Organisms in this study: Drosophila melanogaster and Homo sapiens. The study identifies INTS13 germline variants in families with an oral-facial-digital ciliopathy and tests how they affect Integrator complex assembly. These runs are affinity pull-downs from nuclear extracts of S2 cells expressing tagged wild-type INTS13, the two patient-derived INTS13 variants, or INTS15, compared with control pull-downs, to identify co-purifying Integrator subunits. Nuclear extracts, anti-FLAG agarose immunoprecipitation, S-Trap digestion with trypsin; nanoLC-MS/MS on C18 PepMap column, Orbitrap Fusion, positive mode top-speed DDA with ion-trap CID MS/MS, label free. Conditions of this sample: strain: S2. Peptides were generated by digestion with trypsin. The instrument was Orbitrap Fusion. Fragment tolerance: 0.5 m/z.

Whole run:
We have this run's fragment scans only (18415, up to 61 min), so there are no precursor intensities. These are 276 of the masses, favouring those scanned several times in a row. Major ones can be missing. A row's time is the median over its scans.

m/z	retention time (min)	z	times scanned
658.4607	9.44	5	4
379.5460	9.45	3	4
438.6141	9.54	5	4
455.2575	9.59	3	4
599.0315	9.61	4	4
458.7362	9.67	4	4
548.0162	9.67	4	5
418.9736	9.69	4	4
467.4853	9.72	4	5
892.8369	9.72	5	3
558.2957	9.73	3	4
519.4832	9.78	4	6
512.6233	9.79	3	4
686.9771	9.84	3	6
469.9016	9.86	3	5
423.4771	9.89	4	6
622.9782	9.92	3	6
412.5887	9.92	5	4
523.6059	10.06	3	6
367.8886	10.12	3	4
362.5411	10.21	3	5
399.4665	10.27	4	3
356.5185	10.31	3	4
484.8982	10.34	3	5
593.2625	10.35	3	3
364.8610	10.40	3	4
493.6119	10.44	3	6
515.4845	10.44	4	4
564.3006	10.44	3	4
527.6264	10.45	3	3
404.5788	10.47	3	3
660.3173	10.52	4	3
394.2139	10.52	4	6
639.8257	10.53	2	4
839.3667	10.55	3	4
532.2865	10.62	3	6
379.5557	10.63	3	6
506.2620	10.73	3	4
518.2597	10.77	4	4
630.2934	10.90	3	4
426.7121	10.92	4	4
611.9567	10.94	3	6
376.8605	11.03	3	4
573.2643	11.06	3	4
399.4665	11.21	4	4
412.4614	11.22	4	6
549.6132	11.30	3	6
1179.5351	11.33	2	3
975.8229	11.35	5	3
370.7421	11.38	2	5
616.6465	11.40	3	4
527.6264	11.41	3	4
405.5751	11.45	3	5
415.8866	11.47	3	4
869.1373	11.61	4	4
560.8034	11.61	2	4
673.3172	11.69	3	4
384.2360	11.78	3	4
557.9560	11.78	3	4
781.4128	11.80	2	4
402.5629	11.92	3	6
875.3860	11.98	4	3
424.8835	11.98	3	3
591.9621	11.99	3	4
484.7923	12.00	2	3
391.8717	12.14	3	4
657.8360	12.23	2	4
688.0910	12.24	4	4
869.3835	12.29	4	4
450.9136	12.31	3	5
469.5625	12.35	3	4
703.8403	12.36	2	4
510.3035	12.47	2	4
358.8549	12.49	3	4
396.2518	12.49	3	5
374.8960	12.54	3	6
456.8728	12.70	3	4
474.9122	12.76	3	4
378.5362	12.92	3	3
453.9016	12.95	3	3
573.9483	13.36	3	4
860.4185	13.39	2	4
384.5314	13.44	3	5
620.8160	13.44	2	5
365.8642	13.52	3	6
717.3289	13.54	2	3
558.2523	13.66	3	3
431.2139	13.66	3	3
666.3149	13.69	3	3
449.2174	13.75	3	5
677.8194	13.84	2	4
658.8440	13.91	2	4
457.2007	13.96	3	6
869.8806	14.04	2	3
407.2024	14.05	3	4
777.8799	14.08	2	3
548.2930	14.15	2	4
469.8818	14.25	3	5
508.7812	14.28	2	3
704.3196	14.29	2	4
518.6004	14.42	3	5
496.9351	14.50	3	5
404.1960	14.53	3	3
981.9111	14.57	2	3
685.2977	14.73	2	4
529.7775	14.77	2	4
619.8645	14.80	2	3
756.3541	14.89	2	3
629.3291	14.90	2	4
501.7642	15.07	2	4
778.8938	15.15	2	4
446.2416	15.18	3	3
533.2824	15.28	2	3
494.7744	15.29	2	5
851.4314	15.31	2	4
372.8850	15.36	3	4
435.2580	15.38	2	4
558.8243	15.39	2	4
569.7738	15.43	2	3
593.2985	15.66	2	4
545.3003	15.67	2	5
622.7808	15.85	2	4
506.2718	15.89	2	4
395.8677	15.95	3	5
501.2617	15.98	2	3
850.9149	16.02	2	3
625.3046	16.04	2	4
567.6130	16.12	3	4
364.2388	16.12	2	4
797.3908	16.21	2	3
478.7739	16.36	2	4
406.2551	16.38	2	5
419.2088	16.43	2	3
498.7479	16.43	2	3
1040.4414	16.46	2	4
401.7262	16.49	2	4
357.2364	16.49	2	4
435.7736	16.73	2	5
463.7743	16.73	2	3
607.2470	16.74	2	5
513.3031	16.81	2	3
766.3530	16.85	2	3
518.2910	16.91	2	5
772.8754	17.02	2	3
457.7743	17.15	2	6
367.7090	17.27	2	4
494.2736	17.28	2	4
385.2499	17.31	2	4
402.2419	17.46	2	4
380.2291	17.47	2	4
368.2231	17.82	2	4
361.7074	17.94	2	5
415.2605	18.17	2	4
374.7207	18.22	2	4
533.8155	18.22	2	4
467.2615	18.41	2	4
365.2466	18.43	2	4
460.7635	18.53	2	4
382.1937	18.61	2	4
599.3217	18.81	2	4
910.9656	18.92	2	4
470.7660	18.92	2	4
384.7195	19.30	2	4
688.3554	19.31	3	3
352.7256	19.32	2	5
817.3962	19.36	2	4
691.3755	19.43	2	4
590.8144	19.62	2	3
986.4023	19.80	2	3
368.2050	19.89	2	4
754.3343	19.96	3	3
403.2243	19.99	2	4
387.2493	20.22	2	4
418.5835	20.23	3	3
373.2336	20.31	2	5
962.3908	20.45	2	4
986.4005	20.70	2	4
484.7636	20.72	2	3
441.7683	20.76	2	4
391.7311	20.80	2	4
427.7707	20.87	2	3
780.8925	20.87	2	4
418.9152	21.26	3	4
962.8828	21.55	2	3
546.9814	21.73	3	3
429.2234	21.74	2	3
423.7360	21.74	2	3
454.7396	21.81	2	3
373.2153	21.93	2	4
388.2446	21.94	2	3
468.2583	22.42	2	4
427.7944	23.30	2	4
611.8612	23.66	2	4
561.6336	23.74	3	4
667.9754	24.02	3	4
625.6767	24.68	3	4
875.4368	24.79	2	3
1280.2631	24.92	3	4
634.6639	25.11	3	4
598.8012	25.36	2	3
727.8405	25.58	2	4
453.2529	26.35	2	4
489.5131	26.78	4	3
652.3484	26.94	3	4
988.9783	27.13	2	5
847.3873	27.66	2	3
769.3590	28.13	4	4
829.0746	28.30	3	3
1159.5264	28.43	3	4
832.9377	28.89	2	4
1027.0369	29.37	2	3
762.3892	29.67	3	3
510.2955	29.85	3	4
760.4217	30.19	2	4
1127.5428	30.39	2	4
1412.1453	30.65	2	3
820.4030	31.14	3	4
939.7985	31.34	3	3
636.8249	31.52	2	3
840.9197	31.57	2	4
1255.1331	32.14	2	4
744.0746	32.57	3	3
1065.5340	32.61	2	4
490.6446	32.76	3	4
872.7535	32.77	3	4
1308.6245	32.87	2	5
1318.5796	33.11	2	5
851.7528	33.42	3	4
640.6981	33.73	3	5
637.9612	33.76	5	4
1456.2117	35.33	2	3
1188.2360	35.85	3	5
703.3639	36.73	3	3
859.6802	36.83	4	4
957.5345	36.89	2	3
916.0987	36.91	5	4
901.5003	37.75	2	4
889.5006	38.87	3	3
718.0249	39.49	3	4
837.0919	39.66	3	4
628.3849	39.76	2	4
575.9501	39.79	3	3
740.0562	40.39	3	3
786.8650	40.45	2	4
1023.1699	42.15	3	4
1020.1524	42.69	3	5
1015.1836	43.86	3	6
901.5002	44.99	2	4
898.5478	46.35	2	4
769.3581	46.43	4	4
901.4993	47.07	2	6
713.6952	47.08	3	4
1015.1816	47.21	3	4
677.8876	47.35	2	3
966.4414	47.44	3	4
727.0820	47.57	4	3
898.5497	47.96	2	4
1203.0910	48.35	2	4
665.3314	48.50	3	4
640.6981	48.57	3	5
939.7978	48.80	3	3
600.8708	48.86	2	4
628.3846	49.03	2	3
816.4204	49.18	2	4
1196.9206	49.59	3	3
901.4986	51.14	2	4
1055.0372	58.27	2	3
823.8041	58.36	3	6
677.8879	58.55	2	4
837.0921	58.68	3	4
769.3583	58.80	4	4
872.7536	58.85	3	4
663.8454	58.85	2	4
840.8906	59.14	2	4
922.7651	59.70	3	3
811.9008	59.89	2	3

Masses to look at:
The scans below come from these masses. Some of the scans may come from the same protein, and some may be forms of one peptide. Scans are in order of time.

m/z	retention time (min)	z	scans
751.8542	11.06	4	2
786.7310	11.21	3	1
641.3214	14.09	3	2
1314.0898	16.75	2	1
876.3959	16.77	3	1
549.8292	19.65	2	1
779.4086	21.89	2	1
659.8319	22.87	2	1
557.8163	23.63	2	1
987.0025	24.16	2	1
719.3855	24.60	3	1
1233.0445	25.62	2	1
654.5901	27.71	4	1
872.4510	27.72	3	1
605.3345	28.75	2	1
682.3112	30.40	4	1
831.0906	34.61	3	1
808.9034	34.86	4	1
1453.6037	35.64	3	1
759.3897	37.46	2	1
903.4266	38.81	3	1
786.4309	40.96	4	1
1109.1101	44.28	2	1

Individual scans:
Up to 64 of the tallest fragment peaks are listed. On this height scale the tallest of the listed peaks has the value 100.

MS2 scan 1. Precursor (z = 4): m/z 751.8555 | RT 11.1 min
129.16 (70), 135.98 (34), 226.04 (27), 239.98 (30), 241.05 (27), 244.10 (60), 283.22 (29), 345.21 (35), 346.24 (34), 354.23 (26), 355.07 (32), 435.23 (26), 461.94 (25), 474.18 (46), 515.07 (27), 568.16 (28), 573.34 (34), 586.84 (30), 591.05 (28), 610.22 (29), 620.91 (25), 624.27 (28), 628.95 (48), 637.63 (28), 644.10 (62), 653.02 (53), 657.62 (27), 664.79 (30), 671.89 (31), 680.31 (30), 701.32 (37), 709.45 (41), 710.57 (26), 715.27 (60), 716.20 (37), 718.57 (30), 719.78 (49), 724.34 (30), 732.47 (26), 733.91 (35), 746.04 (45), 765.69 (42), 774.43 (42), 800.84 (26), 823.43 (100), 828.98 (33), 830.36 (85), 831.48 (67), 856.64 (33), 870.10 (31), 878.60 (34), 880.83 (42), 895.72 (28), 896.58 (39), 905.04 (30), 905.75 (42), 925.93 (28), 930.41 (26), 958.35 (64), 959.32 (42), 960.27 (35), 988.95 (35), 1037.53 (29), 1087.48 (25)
Ion assignments: {"244.10": "y2 +PK", "345.21": "y3 +T", "474.18": "y4 +E", "573.34": "y5 +V", "644.10": "y6 +A", "715.27": "y7 +A", "830.36": "y8 +D", "958.35": "y9 +Q", "1087.48": "y10 +E", "653.02": "b12 2+", "774.43": "b14 2+ +NE", "895.72": "b16 2+ +NQ", "226.04": "y2-H2O", "239.98": "b2-NH3", "568.16": "b5-NH3", "129.16": "b2 2+ or y1-H2O", "716.20": "y7 isotope", "959.32": "y9 isotope"}
Putative peptide: QKAQEPTSHPAENENQQEQDAAVETPK - very high, 99%
Protein: Glucosidase II subunit alpha (GCS2alpha, Q7KMM4)

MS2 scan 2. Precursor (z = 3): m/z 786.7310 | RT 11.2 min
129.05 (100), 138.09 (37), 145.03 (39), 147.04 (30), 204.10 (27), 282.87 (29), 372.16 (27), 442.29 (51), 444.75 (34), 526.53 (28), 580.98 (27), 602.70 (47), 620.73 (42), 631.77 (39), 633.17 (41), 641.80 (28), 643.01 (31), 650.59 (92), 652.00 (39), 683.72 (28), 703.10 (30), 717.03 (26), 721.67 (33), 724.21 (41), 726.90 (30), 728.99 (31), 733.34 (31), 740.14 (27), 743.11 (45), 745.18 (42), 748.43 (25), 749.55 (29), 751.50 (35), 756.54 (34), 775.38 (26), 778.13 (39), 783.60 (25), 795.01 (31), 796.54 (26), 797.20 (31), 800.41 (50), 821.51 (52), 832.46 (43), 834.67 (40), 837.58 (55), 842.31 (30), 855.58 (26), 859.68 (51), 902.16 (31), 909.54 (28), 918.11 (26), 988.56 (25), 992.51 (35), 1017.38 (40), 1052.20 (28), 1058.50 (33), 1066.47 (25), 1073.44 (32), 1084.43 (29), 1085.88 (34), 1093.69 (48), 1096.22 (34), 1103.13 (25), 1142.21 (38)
Ion assignments: {"147.04": "y1 +K", "372.16": "y6 2+", "842.31": "y7 +V", "821.51": "y14 2+", "1093.69": "y20 2+", "129.05": "y1-H2O", "748.43": "y13-H2O 2+", "145.03": "a2"}
Putative peptide: TAQGNASSKPENETTVEKLPEK - high, 90%
Protein: MIP04239p (CG11839-RA, B9ER00)

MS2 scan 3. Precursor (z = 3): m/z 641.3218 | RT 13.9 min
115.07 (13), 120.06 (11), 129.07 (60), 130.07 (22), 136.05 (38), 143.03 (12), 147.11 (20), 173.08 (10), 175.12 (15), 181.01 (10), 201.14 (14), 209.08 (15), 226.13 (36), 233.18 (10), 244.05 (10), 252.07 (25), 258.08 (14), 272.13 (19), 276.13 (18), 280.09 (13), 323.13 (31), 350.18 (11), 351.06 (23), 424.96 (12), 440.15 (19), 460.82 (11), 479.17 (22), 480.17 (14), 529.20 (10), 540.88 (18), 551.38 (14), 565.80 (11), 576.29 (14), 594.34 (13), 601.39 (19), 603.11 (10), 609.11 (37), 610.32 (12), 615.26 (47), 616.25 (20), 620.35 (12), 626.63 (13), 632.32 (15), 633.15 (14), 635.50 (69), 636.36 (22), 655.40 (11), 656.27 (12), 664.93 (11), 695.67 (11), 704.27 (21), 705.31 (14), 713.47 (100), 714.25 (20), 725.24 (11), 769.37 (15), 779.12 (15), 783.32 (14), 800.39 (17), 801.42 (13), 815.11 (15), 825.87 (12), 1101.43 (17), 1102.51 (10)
Ion assignments: {"147.11": "y1 +K", "276.13": "y2 +E", "615.26": "y5 +PIE", "800.39": "y7 +GK", "1101.43": "y10 +DAD", "551.38": "y10 2+", "664.93": "y12 2+ +QV", "713.47": "y13 2+ +P", "226.13": "b2 +QP", "594.34": "b6", "129.07": "y1-H2O", "258.08": "y2-H2O", "209.08": "b2-NH3", "280.09": "b3-NH3", "350.18": "b4-H2O", "479.17": "b5-H2O", "704.27": "b7-H2O or y13-H2O 2+", "635.50": "precursor-H2O 3+", "616.25": "y5 isotope", "1102.51": "y10 isotope"}
Putative peptide: QPAAEPQVDADGKPIEEK - high, 90%
Protein: tRNA (cytosine(34)-C(5))-methyltransferase (Nsun2, Q9W4M9)

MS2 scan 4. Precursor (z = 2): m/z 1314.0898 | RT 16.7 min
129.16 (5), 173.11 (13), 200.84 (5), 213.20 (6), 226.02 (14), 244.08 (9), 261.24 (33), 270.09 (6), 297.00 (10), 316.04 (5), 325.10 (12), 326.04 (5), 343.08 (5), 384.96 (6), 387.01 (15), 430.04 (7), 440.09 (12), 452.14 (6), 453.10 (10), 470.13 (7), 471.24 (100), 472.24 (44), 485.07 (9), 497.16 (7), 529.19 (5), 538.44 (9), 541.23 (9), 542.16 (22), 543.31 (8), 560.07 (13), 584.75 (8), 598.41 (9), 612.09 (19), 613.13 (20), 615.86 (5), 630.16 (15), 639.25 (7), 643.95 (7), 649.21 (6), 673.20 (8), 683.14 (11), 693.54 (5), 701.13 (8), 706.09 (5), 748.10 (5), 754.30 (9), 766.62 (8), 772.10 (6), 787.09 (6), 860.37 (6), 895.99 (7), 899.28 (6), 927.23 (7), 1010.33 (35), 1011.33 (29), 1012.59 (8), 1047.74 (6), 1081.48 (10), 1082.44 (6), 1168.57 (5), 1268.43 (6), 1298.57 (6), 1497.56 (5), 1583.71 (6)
Ion assignments: {"261.24": "y2 +NK", "471.24": "y4 +PI", "542.16": "y5 +A", "613.13": "y6 +A", "1010.33": "y10", "1081.48": "y11 +A", "1168.57": "y12 +S", "173.11": "b2 +TA", "244.08": "b3 +A", "630.16": "b7", "701.13": "b8 +A", "772.10": "b9 +A", "129.16": "y1-H2O", "453.10": "y4-H2O", "226.02": "b3-H2O", "297.00": "b4-H2O", "541.23": "b6-H2O", "612.09": "b7-H2O", "683.14": "b8-H2O", "754.30": "b9-H2O", "1268.43": "b14-NH3", "673.20": "a8", "472.24": "y4 isotope", "543.31": "y5 isotope", "1082.44": "y11 isotope"}
Putative peptide: TAAAEDAAADEDGPSSSAPANDAAPINK - high, 90%
Protein: Zinc finger CCCH domain-containing protein 15 homolog (CG8635, Q7JWR9)

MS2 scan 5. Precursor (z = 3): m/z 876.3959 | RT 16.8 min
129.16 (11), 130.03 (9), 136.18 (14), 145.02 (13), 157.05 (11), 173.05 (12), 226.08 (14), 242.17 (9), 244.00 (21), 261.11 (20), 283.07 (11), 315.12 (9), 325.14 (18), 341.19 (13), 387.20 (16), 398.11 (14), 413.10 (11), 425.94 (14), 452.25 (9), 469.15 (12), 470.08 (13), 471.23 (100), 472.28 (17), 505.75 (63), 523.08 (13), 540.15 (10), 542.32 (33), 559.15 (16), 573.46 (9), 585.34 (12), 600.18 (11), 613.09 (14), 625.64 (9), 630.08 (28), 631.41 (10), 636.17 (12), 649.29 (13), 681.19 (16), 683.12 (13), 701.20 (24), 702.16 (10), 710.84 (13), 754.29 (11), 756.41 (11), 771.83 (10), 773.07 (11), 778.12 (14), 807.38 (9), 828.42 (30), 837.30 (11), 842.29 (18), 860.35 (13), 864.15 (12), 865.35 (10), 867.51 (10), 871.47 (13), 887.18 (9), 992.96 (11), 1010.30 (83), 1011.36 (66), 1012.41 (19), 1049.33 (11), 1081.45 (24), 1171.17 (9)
Same neutral mass as scan 4, in a different charge state and at about the same time. Shared peaks include that scan's b3, b7, b8, y2, y4, y5, y10 and y11.
Ion assignments: {"261.11": "y2 +NK", "471.23": "y4 +PI", "542.32": "y5 +A", "842.29": "y8 +NDA", "1010.30": "y10 +PA", "505.75": "y10 2+", "1081.45": "y11 +A", "173.05": "b2 +TA", "244.00": "b3 +A", "315.12": "b4 +A", "559.15": "b6 +ED", "630.08": "b7 +A", "701.20": "b8 +A", "887.18": "b10 +AD", "145.02": "a2", "472.28": "y4 isotope", "702.16": "b8 isotope", "1011.36": "y10 isotope"}
Putative peptide: TAAAEDAAADEDGPSSSAPANDAAPINK - very high, 99%
Protein: Zinc finger CCCH domain-containing protein 15 homolog (CG8635, Q7JWR9)

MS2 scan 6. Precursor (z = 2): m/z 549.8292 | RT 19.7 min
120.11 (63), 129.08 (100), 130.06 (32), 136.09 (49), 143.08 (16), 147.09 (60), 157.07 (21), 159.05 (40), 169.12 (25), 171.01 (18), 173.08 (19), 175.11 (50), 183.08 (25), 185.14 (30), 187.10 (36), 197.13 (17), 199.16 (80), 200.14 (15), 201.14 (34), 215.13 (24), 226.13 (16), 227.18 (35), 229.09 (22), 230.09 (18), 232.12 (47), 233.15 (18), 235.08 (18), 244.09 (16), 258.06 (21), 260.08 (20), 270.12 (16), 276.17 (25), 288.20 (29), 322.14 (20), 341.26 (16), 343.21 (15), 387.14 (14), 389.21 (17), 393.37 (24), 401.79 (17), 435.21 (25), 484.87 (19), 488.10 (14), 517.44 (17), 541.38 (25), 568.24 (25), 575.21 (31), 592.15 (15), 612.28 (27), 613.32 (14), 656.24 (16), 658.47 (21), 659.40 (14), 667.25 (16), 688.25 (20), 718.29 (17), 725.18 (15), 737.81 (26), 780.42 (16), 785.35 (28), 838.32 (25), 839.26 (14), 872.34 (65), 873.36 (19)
Ion assignments: {"147.09": "y1 +K", "389.21": "y4 +GGQ", "488.10": "y5 +V", "575.21": "y6 +S", "288.20": "y6 2+", "688.25": "y7 +I", "785.35": "y8 +P", "872.34": "y9 +S", "227.18": "b2 +LI", "129.08": "y1-H2O", "258.06": "y2-NH3", "199.16": "a2", "393.37": "y8 2+ or b4-H2O", "873.36": "y9 isotope"}
Putative peptide: LISPISVGGQK - very high, 99%
Protein: Autophagy protein 5 (Atg5, Q9W3R7)

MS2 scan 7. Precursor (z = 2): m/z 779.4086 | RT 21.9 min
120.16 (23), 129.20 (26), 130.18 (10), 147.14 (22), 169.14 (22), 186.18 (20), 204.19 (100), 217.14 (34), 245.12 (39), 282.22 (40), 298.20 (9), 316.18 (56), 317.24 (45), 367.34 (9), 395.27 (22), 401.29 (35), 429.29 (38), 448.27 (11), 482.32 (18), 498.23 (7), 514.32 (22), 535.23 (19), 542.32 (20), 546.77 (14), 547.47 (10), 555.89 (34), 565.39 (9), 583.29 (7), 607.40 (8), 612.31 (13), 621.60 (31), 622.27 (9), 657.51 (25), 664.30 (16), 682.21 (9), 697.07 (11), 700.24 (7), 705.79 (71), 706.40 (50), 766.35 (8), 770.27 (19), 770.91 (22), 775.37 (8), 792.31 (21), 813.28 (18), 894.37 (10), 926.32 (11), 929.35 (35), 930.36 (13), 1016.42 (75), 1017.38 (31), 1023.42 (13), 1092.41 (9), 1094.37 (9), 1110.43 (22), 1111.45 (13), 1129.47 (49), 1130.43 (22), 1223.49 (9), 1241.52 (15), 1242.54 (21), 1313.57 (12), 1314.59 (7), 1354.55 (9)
Ion assignments: {"147.14": "y1 +K", "204.19": "y2 +G", "317.24": "y3 +I", "448.27": "y4 +M", "535.23": "y5 +S", "664.30": "y6 +E", "792.31": "y7 +Q", "929.35": "y8 +H", "1016.42": "y9 +S", "1129.47": "y10 +L", "565.39": "y10 2+", "1242.54": "y11 +L", "1313.57": "y12 +A", "657.51": "y12 2+", "705.79": "y13 2+ +P", "245.12": "b2 +FP", "316.18": "b3 +A", "429.29": "b4 +L", "542.32": "b5 +L", "766.35": "b7 +SH", "894.37": "b8 +Q", "1023.42": "b9 +E", "1110.43": "b10 +S", "555.89": "b10 2+", "1241.52": "b11 +M", "1354.55": "b12 +I", "129.20": "y1-H2O", "186.18": "y2-H2O", "775.37": "y7-NH3", "298.20": "b3-H2O", "217.14": "a2", "401.29": "a4", "514.32": "a5", "621.60": "b11 2+ or y11 2+", "770.27": "precursor-H2O 2+", "930.36": "y8 isotope", "1017.38": "y9 isotope", "1111.45": "b10 isotope", "1130.43": "y10 isotope", "1314.59": "y12 isotope"}
Putative peptide: FPALLSHQESMIGK - very high, 99%
Protein: Large ribosomal subunit protein uL1 (RpL10Ab, Q9VTP4)

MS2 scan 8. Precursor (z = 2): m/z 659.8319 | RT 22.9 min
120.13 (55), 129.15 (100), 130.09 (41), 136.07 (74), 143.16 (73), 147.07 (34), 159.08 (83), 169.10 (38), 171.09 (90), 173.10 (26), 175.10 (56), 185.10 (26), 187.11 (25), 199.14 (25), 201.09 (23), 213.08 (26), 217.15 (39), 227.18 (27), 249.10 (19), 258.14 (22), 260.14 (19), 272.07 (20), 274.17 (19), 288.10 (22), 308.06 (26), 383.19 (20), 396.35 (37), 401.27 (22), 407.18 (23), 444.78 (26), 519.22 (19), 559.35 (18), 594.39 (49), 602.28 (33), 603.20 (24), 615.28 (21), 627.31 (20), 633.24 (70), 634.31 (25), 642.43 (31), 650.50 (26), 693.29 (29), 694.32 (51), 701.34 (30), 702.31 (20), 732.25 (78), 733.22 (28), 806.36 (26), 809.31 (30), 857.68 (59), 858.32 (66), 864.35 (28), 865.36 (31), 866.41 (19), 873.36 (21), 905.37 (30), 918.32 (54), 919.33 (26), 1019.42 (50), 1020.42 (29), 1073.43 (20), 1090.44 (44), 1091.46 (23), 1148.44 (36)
Ion assignments: {"175.10": "y1 +R", "274.17": "y2 +V", "519.22": "y4 +NM", "633.24": "y5 +N", "732.25": "y6 +V", "918.32": "y7 +W", "1019.42": "y8 +T", "1148.44": "y9 +E", "171.09": "b2 +AV", "401.27": "b4 +ET", "383.19": "b4-H2O", "143.16": "a2", "272.07": "a3", "159.08": "immonium W", "634.31": "y5 isotope", "733.22": "y6 isotope", "919.33": "y7 isotope", "1020.42": "y8 isotope"}
Putative peptide: AVETWVNNMVR - very high, 99%
Protein: IP21418p (Sid, Q9VAU2)

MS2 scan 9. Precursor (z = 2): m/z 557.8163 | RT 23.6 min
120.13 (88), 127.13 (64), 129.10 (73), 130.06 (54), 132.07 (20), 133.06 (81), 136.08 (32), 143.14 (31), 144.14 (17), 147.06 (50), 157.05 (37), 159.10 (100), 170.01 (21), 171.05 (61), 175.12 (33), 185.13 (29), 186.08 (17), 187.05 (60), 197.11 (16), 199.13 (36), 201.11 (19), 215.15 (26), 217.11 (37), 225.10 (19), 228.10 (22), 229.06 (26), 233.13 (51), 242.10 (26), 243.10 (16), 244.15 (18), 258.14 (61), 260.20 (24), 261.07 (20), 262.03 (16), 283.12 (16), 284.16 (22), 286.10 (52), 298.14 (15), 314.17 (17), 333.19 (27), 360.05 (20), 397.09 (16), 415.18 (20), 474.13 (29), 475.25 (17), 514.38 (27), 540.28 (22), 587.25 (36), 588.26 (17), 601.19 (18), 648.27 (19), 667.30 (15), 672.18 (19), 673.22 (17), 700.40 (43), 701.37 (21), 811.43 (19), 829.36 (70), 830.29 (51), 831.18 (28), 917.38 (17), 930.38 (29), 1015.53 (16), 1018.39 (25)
Ion assignments: {"147.06": "y1 +K", "360.05": "y3 +NV", "474.13": "y4 +N", "587.25": "y5 +I", "700.40": "y6 +L", "829.36": "y7 +E", "1015.53": "y8 +W", "286.10": "b2 +VW", "129.10": "y1-H2O", "228.10": "y2-H2O", "229.06": "y2-NH3", "811.43": "y7-H2O", "397.09": "b3-H2O", "258.14": "a2", "415.18": "b3 or y7 2+", "159.10": "immonium W", "588.26": "y5 isotope", "701.37": "y6 isotope"}
Putative peptide: VWELINNVK - very high, 99%
Protein: SAGA factor-like TAF6 (Saf6, Q9VPT4)

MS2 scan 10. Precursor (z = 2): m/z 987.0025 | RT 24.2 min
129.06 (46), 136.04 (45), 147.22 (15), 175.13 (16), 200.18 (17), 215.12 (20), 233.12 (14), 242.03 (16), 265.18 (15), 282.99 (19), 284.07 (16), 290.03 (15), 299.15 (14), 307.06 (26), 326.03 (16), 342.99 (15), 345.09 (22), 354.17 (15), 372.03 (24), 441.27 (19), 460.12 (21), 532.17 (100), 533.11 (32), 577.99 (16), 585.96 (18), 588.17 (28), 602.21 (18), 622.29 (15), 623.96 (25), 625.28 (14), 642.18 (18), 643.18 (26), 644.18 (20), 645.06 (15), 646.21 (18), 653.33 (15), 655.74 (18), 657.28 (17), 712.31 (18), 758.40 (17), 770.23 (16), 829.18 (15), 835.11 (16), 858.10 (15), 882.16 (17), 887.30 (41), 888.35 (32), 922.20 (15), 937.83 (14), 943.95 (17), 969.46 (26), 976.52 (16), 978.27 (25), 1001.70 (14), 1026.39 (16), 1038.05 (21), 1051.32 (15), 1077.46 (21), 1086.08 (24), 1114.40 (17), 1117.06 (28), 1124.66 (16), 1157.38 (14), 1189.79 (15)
Ion assignments: {"307.06": "y2 +C(cam)K", "532.17": "y4 +PQ", "887.30": "y8", "1114.40": "y10 +NL", "372.03": "b4", "758.40": "b7 +C(cam)LL", "129.06": "y1-H2O", "290.03": "y2-NH3", "642.18": "y5-H2O", "643.18": "y5-NH3", "282.99": "b3-H2O", "354.17": "b4-H2O", "533.11": "y4 isotope"}
Putative peptide: ATQAC(cam)LLTNLGAVQPQC(cam)K - high, 90%
Protein: IP21418p (Sid, Q9VAU2)

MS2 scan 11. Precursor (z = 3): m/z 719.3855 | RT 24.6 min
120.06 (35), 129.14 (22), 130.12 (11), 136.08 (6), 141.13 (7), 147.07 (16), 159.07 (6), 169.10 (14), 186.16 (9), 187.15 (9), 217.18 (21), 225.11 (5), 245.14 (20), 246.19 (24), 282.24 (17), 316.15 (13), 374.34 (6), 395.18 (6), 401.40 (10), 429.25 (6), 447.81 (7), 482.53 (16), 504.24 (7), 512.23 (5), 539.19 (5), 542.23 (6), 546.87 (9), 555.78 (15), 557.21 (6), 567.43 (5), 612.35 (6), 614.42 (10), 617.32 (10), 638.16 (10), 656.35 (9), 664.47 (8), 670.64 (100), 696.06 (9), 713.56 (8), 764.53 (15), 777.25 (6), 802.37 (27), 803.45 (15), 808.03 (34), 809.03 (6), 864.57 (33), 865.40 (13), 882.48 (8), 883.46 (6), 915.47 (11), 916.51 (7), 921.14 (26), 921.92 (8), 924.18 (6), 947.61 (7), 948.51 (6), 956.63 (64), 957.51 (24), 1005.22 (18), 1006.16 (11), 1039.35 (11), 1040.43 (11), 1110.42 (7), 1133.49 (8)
Compared with scan 7, the neutral mass is about 598.33 Da heavier. The peaks in common include that scan's b2, b3, b4, b5, b10, b10 2+ and y1. Moved by the same mass, divided by the ion's charge: that scan's y2 to 802.37 (y7 here), y3 to 915.47 (y8 here), y5 to 1133.49 (y10 here), y10 2+ to 864.57 (y15 2+ here), y12 2+ to 956.63 (y17 2+ here).
Ion assignments: {"147.07": "y1 +K", "246.19": "y2 +V", "504.24": "y4 +EE", "617.32": "y5 +I", "802.37": "y7 +GK", "915.47": "y8 +I", "1133.49": "y10 +SM", "567.43": "y10 2+", "696.06": "y12 2+ +QE", "764.53": "y13 2+ +H", "808.03": "y14 2+ +S", "864.57": "y15 2+ +L", "921.14": "y16 2+ +L", "614.42": "y16 3+", "956.63": "y17 2+ +A", "1005.22": "y18 2+ +P", "245.14": "b2 +FP", "316.15": "b3 +A", "429.25": "b4 +L", "542.23": "b5 +L", "447.81": "b8 2+ +SHQ", "512.23": "b9 2+ +E", "1110.42": "b10 +S", "555.78": "b10 2+", "129.14": "y1-H2O", "546.87": "b10-H2O 2+", "882.48": "b16-H2O 2+", "217.18": "a2", "670.64": "y18 3+ or b18 3+", "713.56": "precursor-H2O 3+", "120.06": "immonium F", "803.45": "y7 isotope", "916.51": "y8 isotope"}
Putative peptide: FPALLSHQESMIGKIEEVK - very high, 99%
Protein: Large ribosomal subunit protein uL1 (RpL10Ab, Q9VTP4)

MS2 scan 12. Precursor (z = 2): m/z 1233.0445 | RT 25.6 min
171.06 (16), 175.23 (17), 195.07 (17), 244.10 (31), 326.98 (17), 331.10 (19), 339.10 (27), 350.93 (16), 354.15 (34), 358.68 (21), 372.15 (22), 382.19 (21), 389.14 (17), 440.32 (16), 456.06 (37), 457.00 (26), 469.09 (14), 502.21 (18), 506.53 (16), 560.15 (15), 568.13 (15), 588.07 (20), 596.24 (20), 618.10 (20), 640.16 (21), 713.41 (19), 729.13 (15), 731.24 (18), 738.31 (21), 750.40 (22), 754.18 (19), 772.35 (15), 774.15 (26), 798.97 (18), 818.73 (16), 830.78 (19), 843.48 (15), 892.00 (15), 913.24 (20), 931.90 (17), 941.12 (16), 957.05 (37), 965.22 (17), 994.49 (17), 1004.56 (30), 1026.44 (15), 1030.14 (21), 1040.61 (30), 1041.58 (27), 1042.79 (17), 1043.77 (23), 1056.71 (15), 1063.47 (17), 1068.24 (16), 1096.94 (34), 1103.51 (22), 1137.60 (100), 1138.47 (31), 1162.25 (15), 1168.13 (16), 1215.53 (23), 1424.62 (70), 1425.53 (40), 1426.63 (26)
Ion assignments: nothing assigned
Putative peptide: none found

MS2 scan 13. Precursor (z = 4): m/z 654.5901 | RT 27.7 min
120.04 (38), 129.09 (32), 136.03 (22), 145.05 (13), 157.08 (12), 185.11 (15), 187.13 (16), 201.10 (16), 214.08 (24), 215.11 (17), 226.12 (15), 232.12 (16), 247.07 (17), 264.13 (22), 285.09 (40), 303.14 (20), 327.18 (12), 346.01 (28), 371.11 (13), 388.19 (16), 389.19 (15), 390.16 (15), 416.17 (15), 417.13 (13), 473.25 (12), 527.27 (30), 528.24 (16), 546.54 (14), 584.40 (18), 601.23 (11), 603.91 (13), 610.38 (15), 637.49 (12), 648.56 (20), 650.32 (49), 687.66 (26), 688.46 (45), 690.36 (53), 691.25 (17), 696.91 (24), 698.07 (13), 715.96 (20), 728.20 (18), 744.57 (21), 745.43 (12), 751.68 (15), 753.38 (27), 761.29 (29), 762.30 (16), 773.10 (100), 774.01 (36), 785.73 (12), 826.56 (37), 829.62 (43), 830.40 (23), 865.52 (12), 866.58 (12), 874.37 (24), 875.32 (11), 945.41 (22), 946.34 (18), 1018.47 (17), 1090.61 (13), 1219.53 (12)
Ion assignments: {"390.16": "y3 +QSR", "527.27": "y4 +H", "690.36": "y5 +Y", "761.29": "y6 +A", "874.37": "y7 +L", "945.41": "y8 +A", "473.25": "y8 2+", "715.96": "y12 2+", "728.20": "y19 3+", "157.08": "y1-H2O", "416.17": "b4-H2O", "584.40": "b11-H2O 2+", "696.91": "b13-H2O 2+", "753.38": "b14-H2O 2+", "264.13": "a2 or y4 2+", "346.01": "b3-NH3 or y5 2+", "650.32": "precursor-H2O 4+", "120.04": "immonium F", "136.03": "immonium Y", "691.25": "y5 isotope", "875.32": "y7 isotope"}
Putative peptide: QYAALTGTHELPQLFALAYHQSR - very high, 99%
Protein: Glucosidase II subunit alpha (GCS2alpha, Q7KMM4)

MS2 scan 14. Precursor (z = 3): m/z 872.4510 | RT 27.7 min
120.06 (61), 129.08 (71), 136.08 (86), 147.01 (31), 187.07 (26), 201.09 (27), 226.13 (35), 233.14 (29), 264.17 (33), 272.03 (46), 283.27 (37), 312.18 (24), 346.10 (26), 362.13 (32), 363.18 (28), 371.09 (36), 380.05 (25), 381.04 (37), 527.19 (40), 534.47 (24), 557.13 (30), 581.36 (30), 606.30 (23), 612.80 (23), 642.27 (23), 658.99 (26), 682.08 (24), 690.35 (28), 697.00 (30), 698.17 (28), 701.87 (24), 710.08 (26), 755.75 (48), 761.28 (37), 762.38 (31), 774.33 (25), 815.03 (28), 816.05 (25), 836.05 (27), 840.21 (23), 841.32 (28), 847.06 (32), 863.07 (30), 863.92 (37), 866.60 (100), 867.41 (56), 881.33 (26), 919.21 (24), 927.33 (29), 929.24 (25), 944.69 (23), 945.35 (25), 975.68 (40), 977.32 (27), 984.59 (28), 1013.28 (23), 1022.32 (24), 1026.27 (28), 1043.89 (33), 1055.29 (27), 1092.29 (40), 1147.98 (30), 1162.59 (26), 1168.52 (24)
The same neutral mass as scan 13, in a different charge state and at about the same time. Shared peaks include scan 13's y4, y5, y6 and y8.
Ion assignments: {"527.19": "y4", "690.35": "y5 +Y", "761.28": "y6 +A", "945.35": "y8 +AL", "984.59": "y17 2+", "1162.59": "y21 2+", "642.27": "b12 2+", "836.05": "b15 2+ +QLF", "927.33": "y8-H2O", "264.17": "a2 or y4 2+", "346.10": "b3-NH3 or y5 2+", "1168.52": "b21-H2O 2+ or b11-NH3", "866.60": "precursor-H2O 3+", "120.06": "immonium F", "136.08": "immonium Y"}
Putative peptide: QYAALTGTHELPQLFALAYHQSR - high, 90%
Protein: Glucosidase II subunit alpha (GCS2alpha, Q7KMM4)

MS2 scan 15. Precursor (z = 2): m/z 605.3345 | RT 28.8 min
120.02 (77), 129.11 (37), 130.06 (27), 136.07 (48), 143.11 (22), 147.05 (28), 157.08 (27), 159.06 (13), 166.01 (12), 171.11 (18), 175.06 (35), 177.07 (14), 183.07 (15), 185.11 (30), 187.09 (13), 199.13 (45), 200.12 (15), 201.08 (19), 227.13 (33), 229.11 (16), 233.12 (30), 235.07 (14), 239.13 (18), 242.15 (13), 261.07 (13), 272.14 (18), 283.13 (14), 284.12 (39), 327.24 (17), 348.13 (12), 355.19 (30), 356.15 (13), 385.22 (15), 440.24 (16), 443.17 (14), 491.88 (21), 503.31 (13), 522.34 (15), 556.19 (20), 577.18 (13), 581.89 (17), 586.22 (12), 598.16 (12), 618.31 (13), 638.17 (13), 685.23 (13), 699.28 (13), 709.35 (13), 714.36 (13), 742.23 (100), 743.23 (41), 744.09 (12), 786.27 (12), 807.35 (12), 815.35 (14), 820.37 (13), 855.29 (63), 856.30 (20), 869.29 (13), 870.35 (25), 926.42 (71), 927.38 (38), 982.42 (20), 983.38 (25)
Ion assignments: {"175.06": "y1 +R", "556.19": "y4 +YAF", "685.23": "y5 +E", "742.23": "y6 +G", "855.29": "y7 +L", "926.42": "y8 +A", "171.11": "b2 +GL", "284.12": "b3 +I", "355.19": "b4 +A", "157.08": "y1-H2O", "870.35": "b9-H2O", "143.11": "a2", "327.24": "a4", "440.24": "a5", "120.02": "immonium F", "136.07": "immonium Y", "743.23": "y6 isotope", "856.30": "y7 isotope", "927.38": "y8 isotope"}
Putative peptide: GLIALGEYAFR - very high, 99%
Protein: SAGA factor-like TAF6 (Saf6, Q9VPT4)

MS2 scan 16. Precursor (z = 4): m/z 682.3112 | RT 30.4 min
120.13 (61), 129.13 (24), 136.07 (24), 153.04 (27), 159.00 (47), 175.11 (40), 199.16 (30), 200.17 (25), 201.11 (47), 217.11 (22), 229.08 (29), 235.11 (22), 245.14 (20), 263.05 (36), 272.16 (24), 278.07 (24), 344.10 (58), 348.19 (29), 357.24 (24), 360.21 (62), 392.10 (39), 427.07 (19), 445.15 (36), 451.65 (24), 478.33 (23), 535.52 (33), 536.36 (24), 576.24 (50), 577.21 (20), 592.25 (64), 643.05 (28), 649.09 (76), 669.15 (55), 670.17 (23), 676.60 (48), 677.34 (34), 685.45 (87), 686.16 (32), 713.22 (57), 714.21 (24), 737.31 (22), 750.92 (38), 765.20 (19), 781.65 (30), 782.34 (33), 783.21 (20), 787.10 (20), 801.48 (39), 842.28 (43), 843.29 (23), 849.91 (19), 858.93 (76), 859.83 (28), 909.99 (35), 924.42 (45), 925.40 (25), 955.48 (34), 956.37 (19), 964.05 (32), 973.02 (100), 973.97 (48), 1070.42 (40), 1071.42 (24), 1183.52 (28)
Ion assignments: {"175.11": "y1 +R", "360.21": "y3 +GK", "576.24": "y5 +TD", "713.22": "y6 +H", "357.24": "y6 2+", "842.28": "y7 +E", "955.48": "y8 +I", "478.33": "y8 2+", "1070.42": "y9 +D", "1183.52": "y10 +L", "592.25": "y10 2+", "685.45": "y11 2+ +W", "750.92": "y12 2+ +M", "801.48": "y13 2+ +T", "858.93": "y14 2+ +D", "924.42": "y15 2+ +M", "973.02": "y16 2+ +P", "649.09": "y16 3+", "263.05": "b2 +FD", "392.10": "b3 +E", "278.07": "b4 2+ +Y", "669.15": "b5 +N", "782.34": "b6 +I", "849.91": "y14-H2O 2+", "765.20": "b6-NH3", "235.11": "a2", "120.13": "immonium F", "136.07": "immonium Y", "159.00": "immonium W", "577.21": "y5 isotope", "670.17": "b5 isotope", "714.21": "y6 isotope", "783.21": "b6 isotope", "843.29": "y7 isotope", "956.37": "y8 isotope", "1071.42": "y9 isotope"}
Putative peptide: FDEYNIPMDTMWLDIEHTDGKR - very high, 99%
Protein: Glucosidase II subunit alpha (GCS2alpha, Q7KMM4)

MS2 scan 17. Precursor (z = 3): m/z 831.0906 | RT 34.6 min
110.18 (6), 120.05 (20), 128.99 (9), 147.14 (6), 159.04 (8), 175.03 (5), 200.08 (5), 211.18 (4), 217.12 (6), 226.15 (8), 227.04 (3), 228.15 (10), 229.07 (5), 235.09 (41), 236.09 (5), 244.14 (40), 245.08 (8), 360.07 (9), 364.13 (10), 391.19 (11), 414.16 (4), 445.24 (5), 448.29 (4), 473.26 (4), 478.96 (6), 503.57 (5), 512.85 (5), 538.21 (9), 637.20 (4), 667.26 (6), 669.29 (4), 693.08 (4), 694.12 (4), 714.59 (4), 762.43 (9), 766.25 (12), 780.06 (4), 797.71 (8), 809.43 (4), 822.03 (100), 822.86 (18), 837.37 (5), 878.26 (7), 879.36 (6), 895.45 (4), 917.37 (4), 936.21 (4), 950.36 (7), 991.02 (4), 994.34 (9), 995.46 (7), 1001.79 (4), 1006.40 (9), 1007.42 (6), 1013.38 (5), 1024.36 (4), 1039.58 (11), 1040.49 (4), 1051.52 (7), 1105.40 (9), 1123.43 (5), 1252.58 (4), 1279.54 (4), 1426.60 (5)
Ion assignments: {"175.03": "y1 +R", "538.21": "y4 +TVY", "667.26": "y5 +E", "766.25": "y6 +V", "994.34": "y8 +DI", "991.02": "y16 2+", "1039.58": "y17 2+ +P", "228.15": "b2 +IN", "414.16": "b3 +W", "797.71": "b13-H2O 2+", "200.08": "a2", "159.04": "immonium W", "995.46": "y8 isotope"}
Putative peptide: INWPLEDKQEMIDIVETVYR - high, 90%
Protein: Thioredoxin-like protein (Dim1, Q8SZ87)

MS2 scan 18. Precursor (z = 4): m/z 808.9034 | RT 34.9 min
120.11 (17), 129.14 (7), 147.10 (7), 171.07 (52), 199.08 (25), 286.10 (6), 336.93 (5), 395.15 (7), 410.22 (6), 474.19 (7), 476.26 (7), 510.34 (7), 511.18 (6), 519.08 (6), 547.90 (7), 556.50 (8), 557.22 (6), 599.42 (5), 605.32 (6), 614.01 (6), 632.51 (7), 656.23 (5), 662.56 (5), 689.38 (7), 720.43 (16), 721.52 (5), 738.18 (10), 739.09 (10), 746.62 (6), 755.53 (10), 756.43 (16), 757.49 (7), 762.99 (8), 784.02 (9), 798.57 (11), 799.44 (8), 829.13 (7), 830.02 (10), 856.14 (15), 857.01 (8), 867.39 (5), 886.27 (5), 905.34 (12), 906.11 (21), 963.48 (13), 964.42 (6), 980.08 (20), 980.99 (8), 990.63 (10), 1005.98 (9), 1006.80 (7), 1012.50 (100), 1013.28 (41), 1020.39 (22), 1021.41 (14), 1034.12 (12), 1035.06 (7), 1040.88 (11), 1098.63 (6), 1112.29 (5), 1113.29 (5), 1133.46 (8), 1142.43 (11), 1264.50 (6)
Ion assignments: {"147.10": "y1 +K", "395.15": "y3 +TF", "510.34": "y4 +D", "738.18": "y6 +PM", "963.48": "y8 +PK", "1020.39": "y9 +G", "1264.50": "y11 +ML", "689.38": "y12 2+ +I", "762.99": "y13 2+ +F", "798.57": "y14 2+ +A", "856.14": "y15 2+ +D", "905.34": "y16 2+ +V", "990.63": "y18 2+ +GI", "1034.12": "y19 2+ +S", "1142.43": "y21 2+ +SE", "980.08": "y27 3+", "1012.50": "y28 3+ +P", "199.08": "b2 +TP", "410.22": "b8 2+", "720.43": "y6-H2O", "171.07": "a2", "120.11": "immonium F", "721.52": "y6-H2O isotope", "964.42": "y8 isotope", "1021.41": "y9 isotope"}
Putative peptide: TPPPAAHFMSESGIVDAFIMLGPKPMDTFK - very high, 99%
Protein: Glucosidase II subunit alpha (GCS2alpha, Q7KMM4)

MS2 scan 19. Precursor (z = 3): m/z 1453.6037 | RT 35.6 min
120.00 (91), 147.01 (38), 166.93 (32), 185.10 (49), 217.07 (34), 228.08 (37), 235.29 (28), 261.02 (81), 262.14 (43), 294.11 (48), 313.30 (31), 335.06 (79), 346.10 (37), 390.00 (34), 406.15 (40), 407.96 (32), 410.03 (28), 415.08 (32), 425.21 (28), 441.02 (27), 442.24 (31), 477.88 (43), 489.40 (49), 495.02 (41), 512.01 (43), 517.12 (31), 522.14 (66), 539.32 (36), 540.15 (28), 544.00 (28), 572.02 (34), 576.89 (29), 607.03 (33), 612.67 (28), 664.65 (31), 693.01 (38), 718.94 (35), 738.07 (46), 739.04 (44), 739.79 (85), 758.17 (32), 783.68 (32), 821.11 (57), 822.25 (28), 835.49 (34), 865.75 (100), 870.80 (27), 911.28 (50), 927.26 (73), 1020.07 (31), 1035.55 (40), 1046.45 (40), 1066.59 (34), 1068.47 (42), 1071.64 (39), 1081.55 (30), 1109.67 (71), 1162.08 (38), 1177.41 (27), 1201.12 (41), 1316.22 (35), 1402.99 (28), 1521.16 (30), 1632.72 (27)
Ion assignments: {"147.01": "y1 +K", "294.11": "y2 +F", "522.14": "y4 +VE", "261.02": "b2 +EM", "407.96": "b3 +F", "495.02": "b4 +S", "1081.55": "b9 or y18 2+", "120.00": "immonium F"}
Putative peptide: EMFSFNPDLVDDGPMEEGDAAFDVYNREDDDDNAVEFK selected as M+1 - low, 60%; EMFSFNPDLVDDGPMEEGDAAFDVYN(deam)REDDDDNAVEFK - very low, 20%
The 1 Da shift has two readings: isotope or deamidation.
Protein: Zinc finger CCCH domain-containing protein 15 homolog (CG8635, Q7JWR9)

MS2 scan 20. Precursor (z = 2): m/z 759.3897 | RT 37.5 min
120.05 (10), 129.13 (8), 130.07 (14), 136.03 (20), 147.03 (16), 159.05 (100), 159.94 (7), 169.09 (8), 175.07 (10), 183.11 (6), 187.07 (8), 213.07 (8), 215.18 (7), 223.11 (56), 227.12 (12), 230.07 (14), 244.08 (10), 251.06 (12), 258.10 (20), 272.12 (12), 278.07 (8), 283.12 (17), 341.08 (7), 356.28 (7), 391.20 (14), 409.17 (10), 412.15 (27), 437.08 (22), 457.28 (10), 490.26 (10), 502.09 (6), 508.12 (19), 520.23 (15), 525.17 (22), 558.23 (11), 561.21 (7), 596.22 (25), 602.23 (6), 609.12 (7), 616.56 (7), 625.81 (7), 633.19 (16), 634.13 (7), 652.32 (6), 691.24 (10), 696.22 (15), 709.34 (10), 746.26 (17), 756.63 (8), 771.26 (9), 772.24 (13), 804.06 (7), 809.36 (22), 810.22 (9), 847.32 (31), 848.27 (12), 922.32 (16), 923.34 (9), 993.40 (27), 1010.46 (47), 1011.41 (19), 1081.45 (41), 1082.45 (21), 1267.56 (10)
Ion assignments: {"147.03": "y1 +K", "278.07": "y2 +M", "391.20": "y3 +L", "520.23": "y4 +E", "633.19": "y5 +L", "746.26": "y6 +L", "847.32": "y7 +T", "1010.46": "y8 +Y", "1081.45": "y9 +A", "1267.56": "y10 +W", "251.06": "b2 +SY", "437.08": "b3 +W", "508.12": "b4 +A", "772.24": "b6 +YT", "130.07": "y1-NH3", "502.09": "y4-H2O", "993.40": "y8-NH3", "490.26": "b4-H2O", "223.11": "a2", "409.17": "a3", "136.03": "immonium Y", "159.05": "immonium W", "634.13": "y5 isotope", "848.27": "y7 isotope", "1011.41": "y8 isotope", "1082.45": "y9 isotope"}
Putative peptide: SYWAYTLLELMK - very high, 99%
Protein: Histone acetyltransferase MOF (mof, O02193)

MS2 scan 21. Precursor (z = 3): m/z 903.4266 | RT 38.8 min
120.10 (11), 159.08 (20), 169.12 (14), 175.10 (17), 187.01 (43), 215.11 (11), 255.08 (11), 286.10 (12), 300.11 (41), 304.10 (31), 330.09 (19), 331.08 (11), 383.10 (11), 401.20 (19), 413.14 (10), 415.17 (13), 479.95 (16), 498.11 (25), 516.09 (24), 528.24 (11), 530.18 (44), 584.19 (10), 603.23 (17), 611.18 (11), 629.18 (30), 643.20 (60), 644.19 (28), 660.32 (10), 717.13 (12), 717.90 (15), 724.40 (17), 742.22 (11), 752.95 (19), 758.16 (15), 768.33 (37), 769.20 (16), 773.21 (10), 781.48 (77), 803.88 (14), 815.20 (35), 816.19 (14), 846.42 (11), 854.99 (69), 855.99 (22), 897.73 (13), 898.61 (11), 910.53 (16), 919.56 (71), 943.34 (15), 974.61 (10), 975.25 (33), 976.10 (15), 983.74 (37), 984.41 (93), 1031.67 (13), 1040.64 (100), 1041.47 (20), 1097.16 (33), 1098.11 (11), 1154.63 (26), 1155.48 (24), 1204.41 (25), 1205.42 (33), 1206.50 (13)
Ion assignments: {"175.10": "y1 +R", "304.10": "y2 +E", "530.18": "y4 +PE", "643.20": "y5 +L", "758.16": "y6 +D", "815.20": "y7 +G", "943.34": "y8 +K", "660.32": "y12 2+", "717.13": "y13 2+ +N", "854.99": "y16 2+ +FGA", "919.56": "y17 2+ +E", "984.41": "y18 2+ +E", "1040.64": "y19 2+ +L", "1097.16": "y20 2+ +L", "1154.63": "y21 2+ +D", "1205.42": "y22 2+ +T", "803.88": "y22 3+", "187.01": "b2 +DA", "300.11": "b3 +L", "401.20": "b4 +T", "516.09": "b5 +D", "629.18": "b6 +L", "742.22": "b7 +L", "286.10": "y2-H2O", "383.10": "b4-H2O", "498.11": "b5-H2O", "611.18": "b6-H2O", "159.08": "a2", "752.95": "y14 2+ or b14 2+", "781.48": "y15 2+ or b15 2+", "1204.41": "y11 or b11", "120.10": "immonium F", "644.19": "y5 isotope", "816.19": "y7 isotope"}
Putative peptide: DALTDLLEEFGANDGGFKGDLPEER - very high, 99%
Protein: LD15002p (Pur-alpha, Q95RR6)

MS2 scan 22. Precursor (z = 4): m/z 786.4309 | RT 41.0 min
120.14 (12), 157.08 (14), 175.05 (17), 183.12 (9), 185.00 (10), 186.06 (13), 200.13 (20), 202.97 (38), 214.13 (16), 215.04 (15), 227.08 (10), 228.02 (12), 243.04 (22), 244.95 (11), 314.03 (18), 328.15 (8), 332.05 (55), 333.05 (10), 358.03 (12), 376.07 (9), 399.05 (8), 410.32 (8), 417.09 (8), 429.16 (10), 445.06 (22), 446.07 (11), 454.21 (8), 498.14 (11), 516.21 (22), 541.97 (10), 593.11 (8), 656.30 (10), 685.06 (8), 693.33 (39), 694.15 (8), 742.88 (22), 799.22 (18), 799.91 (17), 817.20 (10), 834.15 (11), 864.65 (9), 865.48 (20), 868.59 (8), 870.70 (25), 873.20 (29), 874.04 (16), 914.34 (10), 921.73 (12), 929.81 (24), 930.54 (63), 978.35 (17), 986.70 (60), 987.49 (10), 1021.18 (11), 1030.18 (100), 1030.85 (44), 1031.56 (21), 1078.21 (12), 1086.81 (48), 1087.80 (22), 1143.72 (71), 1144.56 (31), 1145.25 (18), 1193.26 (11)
Ion assignments: {"175.05": "y1 +R", "593.11": "y9 2+", "693.33": "y11 2+ +SL", "742.88": "y12 2+ +V", "799.91": "y13 2+ +L", "873.20": "y14 2+ +F", "986.70": "y16 2+ +IN", "1030.18": "y17 2+ +S", "1086.81": "y18 2+ +L", "1143.72": "y19 2+ +N", "1193.26": "y20 2+ +V", "202.97": "b2 +SD", "332.05": "b3 +E", "445.06": "b4 +L", "157.08": "y1-H2O", "1021.18": "y17-H2O 2+", "185.00": "b2-H2O", "314.03": "b3-H2O", "417.09": "a4", "498.14": "b5-H2O or y4-H2O", "516.21": "y4 or b5", "120.14": "immonium F"}
Putative peptide: SDELAQNVNLSINFLVSLLKKNWQNVR - very high, 99%
Protein: Large ribosomal subunit protein uL1 (RpL10Ab, Q9VTP4)

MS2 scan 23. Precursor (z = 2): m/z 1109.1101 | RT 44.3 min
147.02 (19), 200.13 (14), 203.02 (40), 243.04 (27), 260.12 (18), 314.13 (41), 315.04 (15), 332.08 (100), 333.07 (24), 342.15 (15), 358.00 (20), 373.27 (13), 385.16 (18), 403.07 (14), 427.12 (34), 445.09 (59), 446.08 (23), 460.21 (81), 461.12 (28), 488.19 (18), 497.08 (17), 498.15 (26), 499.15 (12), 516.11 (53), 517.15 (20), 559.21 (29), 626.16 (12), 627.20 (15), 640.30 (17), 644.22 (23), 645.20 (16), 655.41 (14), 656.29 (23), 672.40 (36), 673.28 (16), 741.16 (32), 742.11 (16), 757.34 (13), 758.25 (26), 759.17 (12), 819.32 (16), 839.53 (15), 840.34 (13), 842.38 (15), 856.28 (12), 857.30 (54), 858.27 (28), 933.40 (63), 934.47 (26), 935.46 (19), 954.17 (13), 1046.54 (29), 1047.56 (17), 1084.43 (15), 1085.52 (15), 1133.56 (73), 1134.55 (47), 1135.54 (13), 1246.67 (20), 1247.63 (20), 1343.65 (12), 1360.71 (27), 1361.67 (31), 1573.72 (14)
Against scan 22, this peptide measures about 925.49 Da lighter. Recurring here: scan 22's b2, b3 and b4.
Ion assignments: {"147.02": "y1 +K", "260.12": "y2 +L", "373.27": "y3 +L", "460.21": "y4 +S", "559.21": "y5 +V", "672.40": "y6 +L", "819.32": "y7 +F", "933.40": "y8 +N", "1046.54": "y9 +I", "1133.56": "y10 +S", "1246.67": "y11 +L", "1360.71": "y12 +N", "1573.72": "y14 +NV", "203.02": "b2 +SD", "332.08": "b3 +E", "445.09": "b4 +L", "516.11": "b5 +A", "644.22": "b6 +Q", "758.25": "b7 +N", "857.30": "b8 +V", "1084.43": "b10 +NL", "243.04": "y2-NH3", "655.41": "y6-NH3", "1343.65": "y12-NH3", "427.12": "b4-H2O", "498.15": "b5-H2O", "626.16": "b6-H2O", "627.20": "b6-NH3", "741.16": "b7-NH3", "488.19": "a5", "446.08": "b4 isotope", "461.12": "y4 isotope", "517.15": "b5 isotope", "673.28": "y6 isotope", "742.11": "b7-NH3 isotope", "759.17": "b7 isotope", "858.27": "b8 isotope", "934.47": "y8 isotope", "1047.56": "y9 isotope", "1134.55": "y10 isotope"}
Putative peptide: SDELAQNVNLSINFLVSLLK - very high, 99%
Protein: Large ribosomal subunit protein uL1 (RpL10Ab, Q9VTP4)

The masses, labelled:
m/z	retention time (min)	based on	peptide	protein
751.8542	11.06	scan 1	QKAQEPTSHPAENENQQEQDAAVETPK	GCS2alpha
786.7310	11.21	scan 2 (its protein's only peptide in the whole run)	TAQGNASSKPENETTVEKLPEK	MIP04239p (B9ER00) (rests on one peptide)
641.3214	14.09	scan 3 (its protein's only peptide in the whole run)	QPAAEPQVDADGKPIEEK	Nsun2 (rests on one peptide)
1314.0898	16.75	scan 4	TAAAEDAAADEDGPSSSAPANDAAPINK	CG8635
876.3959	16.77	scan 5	TAAAEDAAADEDGPSSSAPANDAAPINK	CG8635
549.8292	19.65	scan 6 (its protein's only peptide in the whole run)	LISPISVGGQK	Atg5 (rests on one peptide)
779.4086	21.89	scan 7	FPALLSHQESMIGK	RpL10Ab
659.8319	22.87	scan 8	AVETWVNNMVR	Sid
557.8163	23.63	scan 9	VWELINNVK	Saf6
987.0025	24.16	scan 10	ATQAC(cam)LLTNLGAVQPQC(cam)K	Sid
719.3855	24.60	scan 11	FPALLSHQESMIGKIEEVK	RpL10Ab
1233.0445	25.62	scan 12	not assigned	-
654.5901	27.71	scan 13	QYAALTGTHELPQLFALAYHQSR	GCS2alpha
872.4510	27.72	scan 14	QYAALTGTHELPQLFALAYHQSR	GCS2alpha
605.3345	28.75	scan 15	GLIALGEYAFR	Saf6
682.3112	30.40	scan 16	FDEYNIPMDTMWLDIEHTDGKR	GCS2alpha
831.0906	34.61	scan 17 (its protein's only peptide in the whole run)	INWPLEDKQEMIDIVETVYR	Dim1 (rests on one peptide)
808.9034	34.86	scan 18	TPPPAAHFMSESGIVDAFIMLGPKPMDTFK	GCS2alpha
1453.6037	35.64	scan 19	EMFSFNPDLVDDGPMEEGDAAFDVYNREDDDDNAVEFK selected as M+1 (uncertain)	CG8635
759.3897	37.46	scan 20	SYWAYTLLELMK	mof
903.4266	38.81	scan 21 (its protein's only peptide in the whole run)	DALTDLLEEFGANDGGFKGDLPEER	Pur-alpha (rests on one peptide)
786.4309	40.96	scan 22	SDELAQNVNLSINFLVSLLKKNWQNVR	RpL10Ab
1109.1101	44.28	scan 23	SDELAQNVNLSINFLVSLLK	RpL10Ab

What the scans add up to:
- Scans 1, 13, 14, 16 and 18: 4 peptides of Glucosidase II subunit alpha (GCS2alpha, Q7KMM4). These scans cover residues 169-195, 326-378 and 394-415 of its 924 residues.
- Scans 4, 5 and 19: 2 peptides of Zinc finger CCCH domain-containing protein 15 homolog (CG8635, Q7JWR9). These scans cover residues 283-320 and 356-383 of its 404 residues.
- Scans 7, 11, 22 and 23: 4 peptides of Large ribosomal subunit protein uL1 (RpL10Ab, Q9VTP4). These scans cover residues 134-152 and 176-202 of its 217 residues.
- Scans 8 and 10: 2 peptides of IP21418p (Sid, Q9VAU2). These scans cover residues 174-191 and 232-242 of its 370 residues.
- Scans 9 and 15: 2 peptides of SAGA factor-like TAF6 (Saf6, Q9VPT4). These scans cover residues 163-171 and 505-515 of its 717 residues.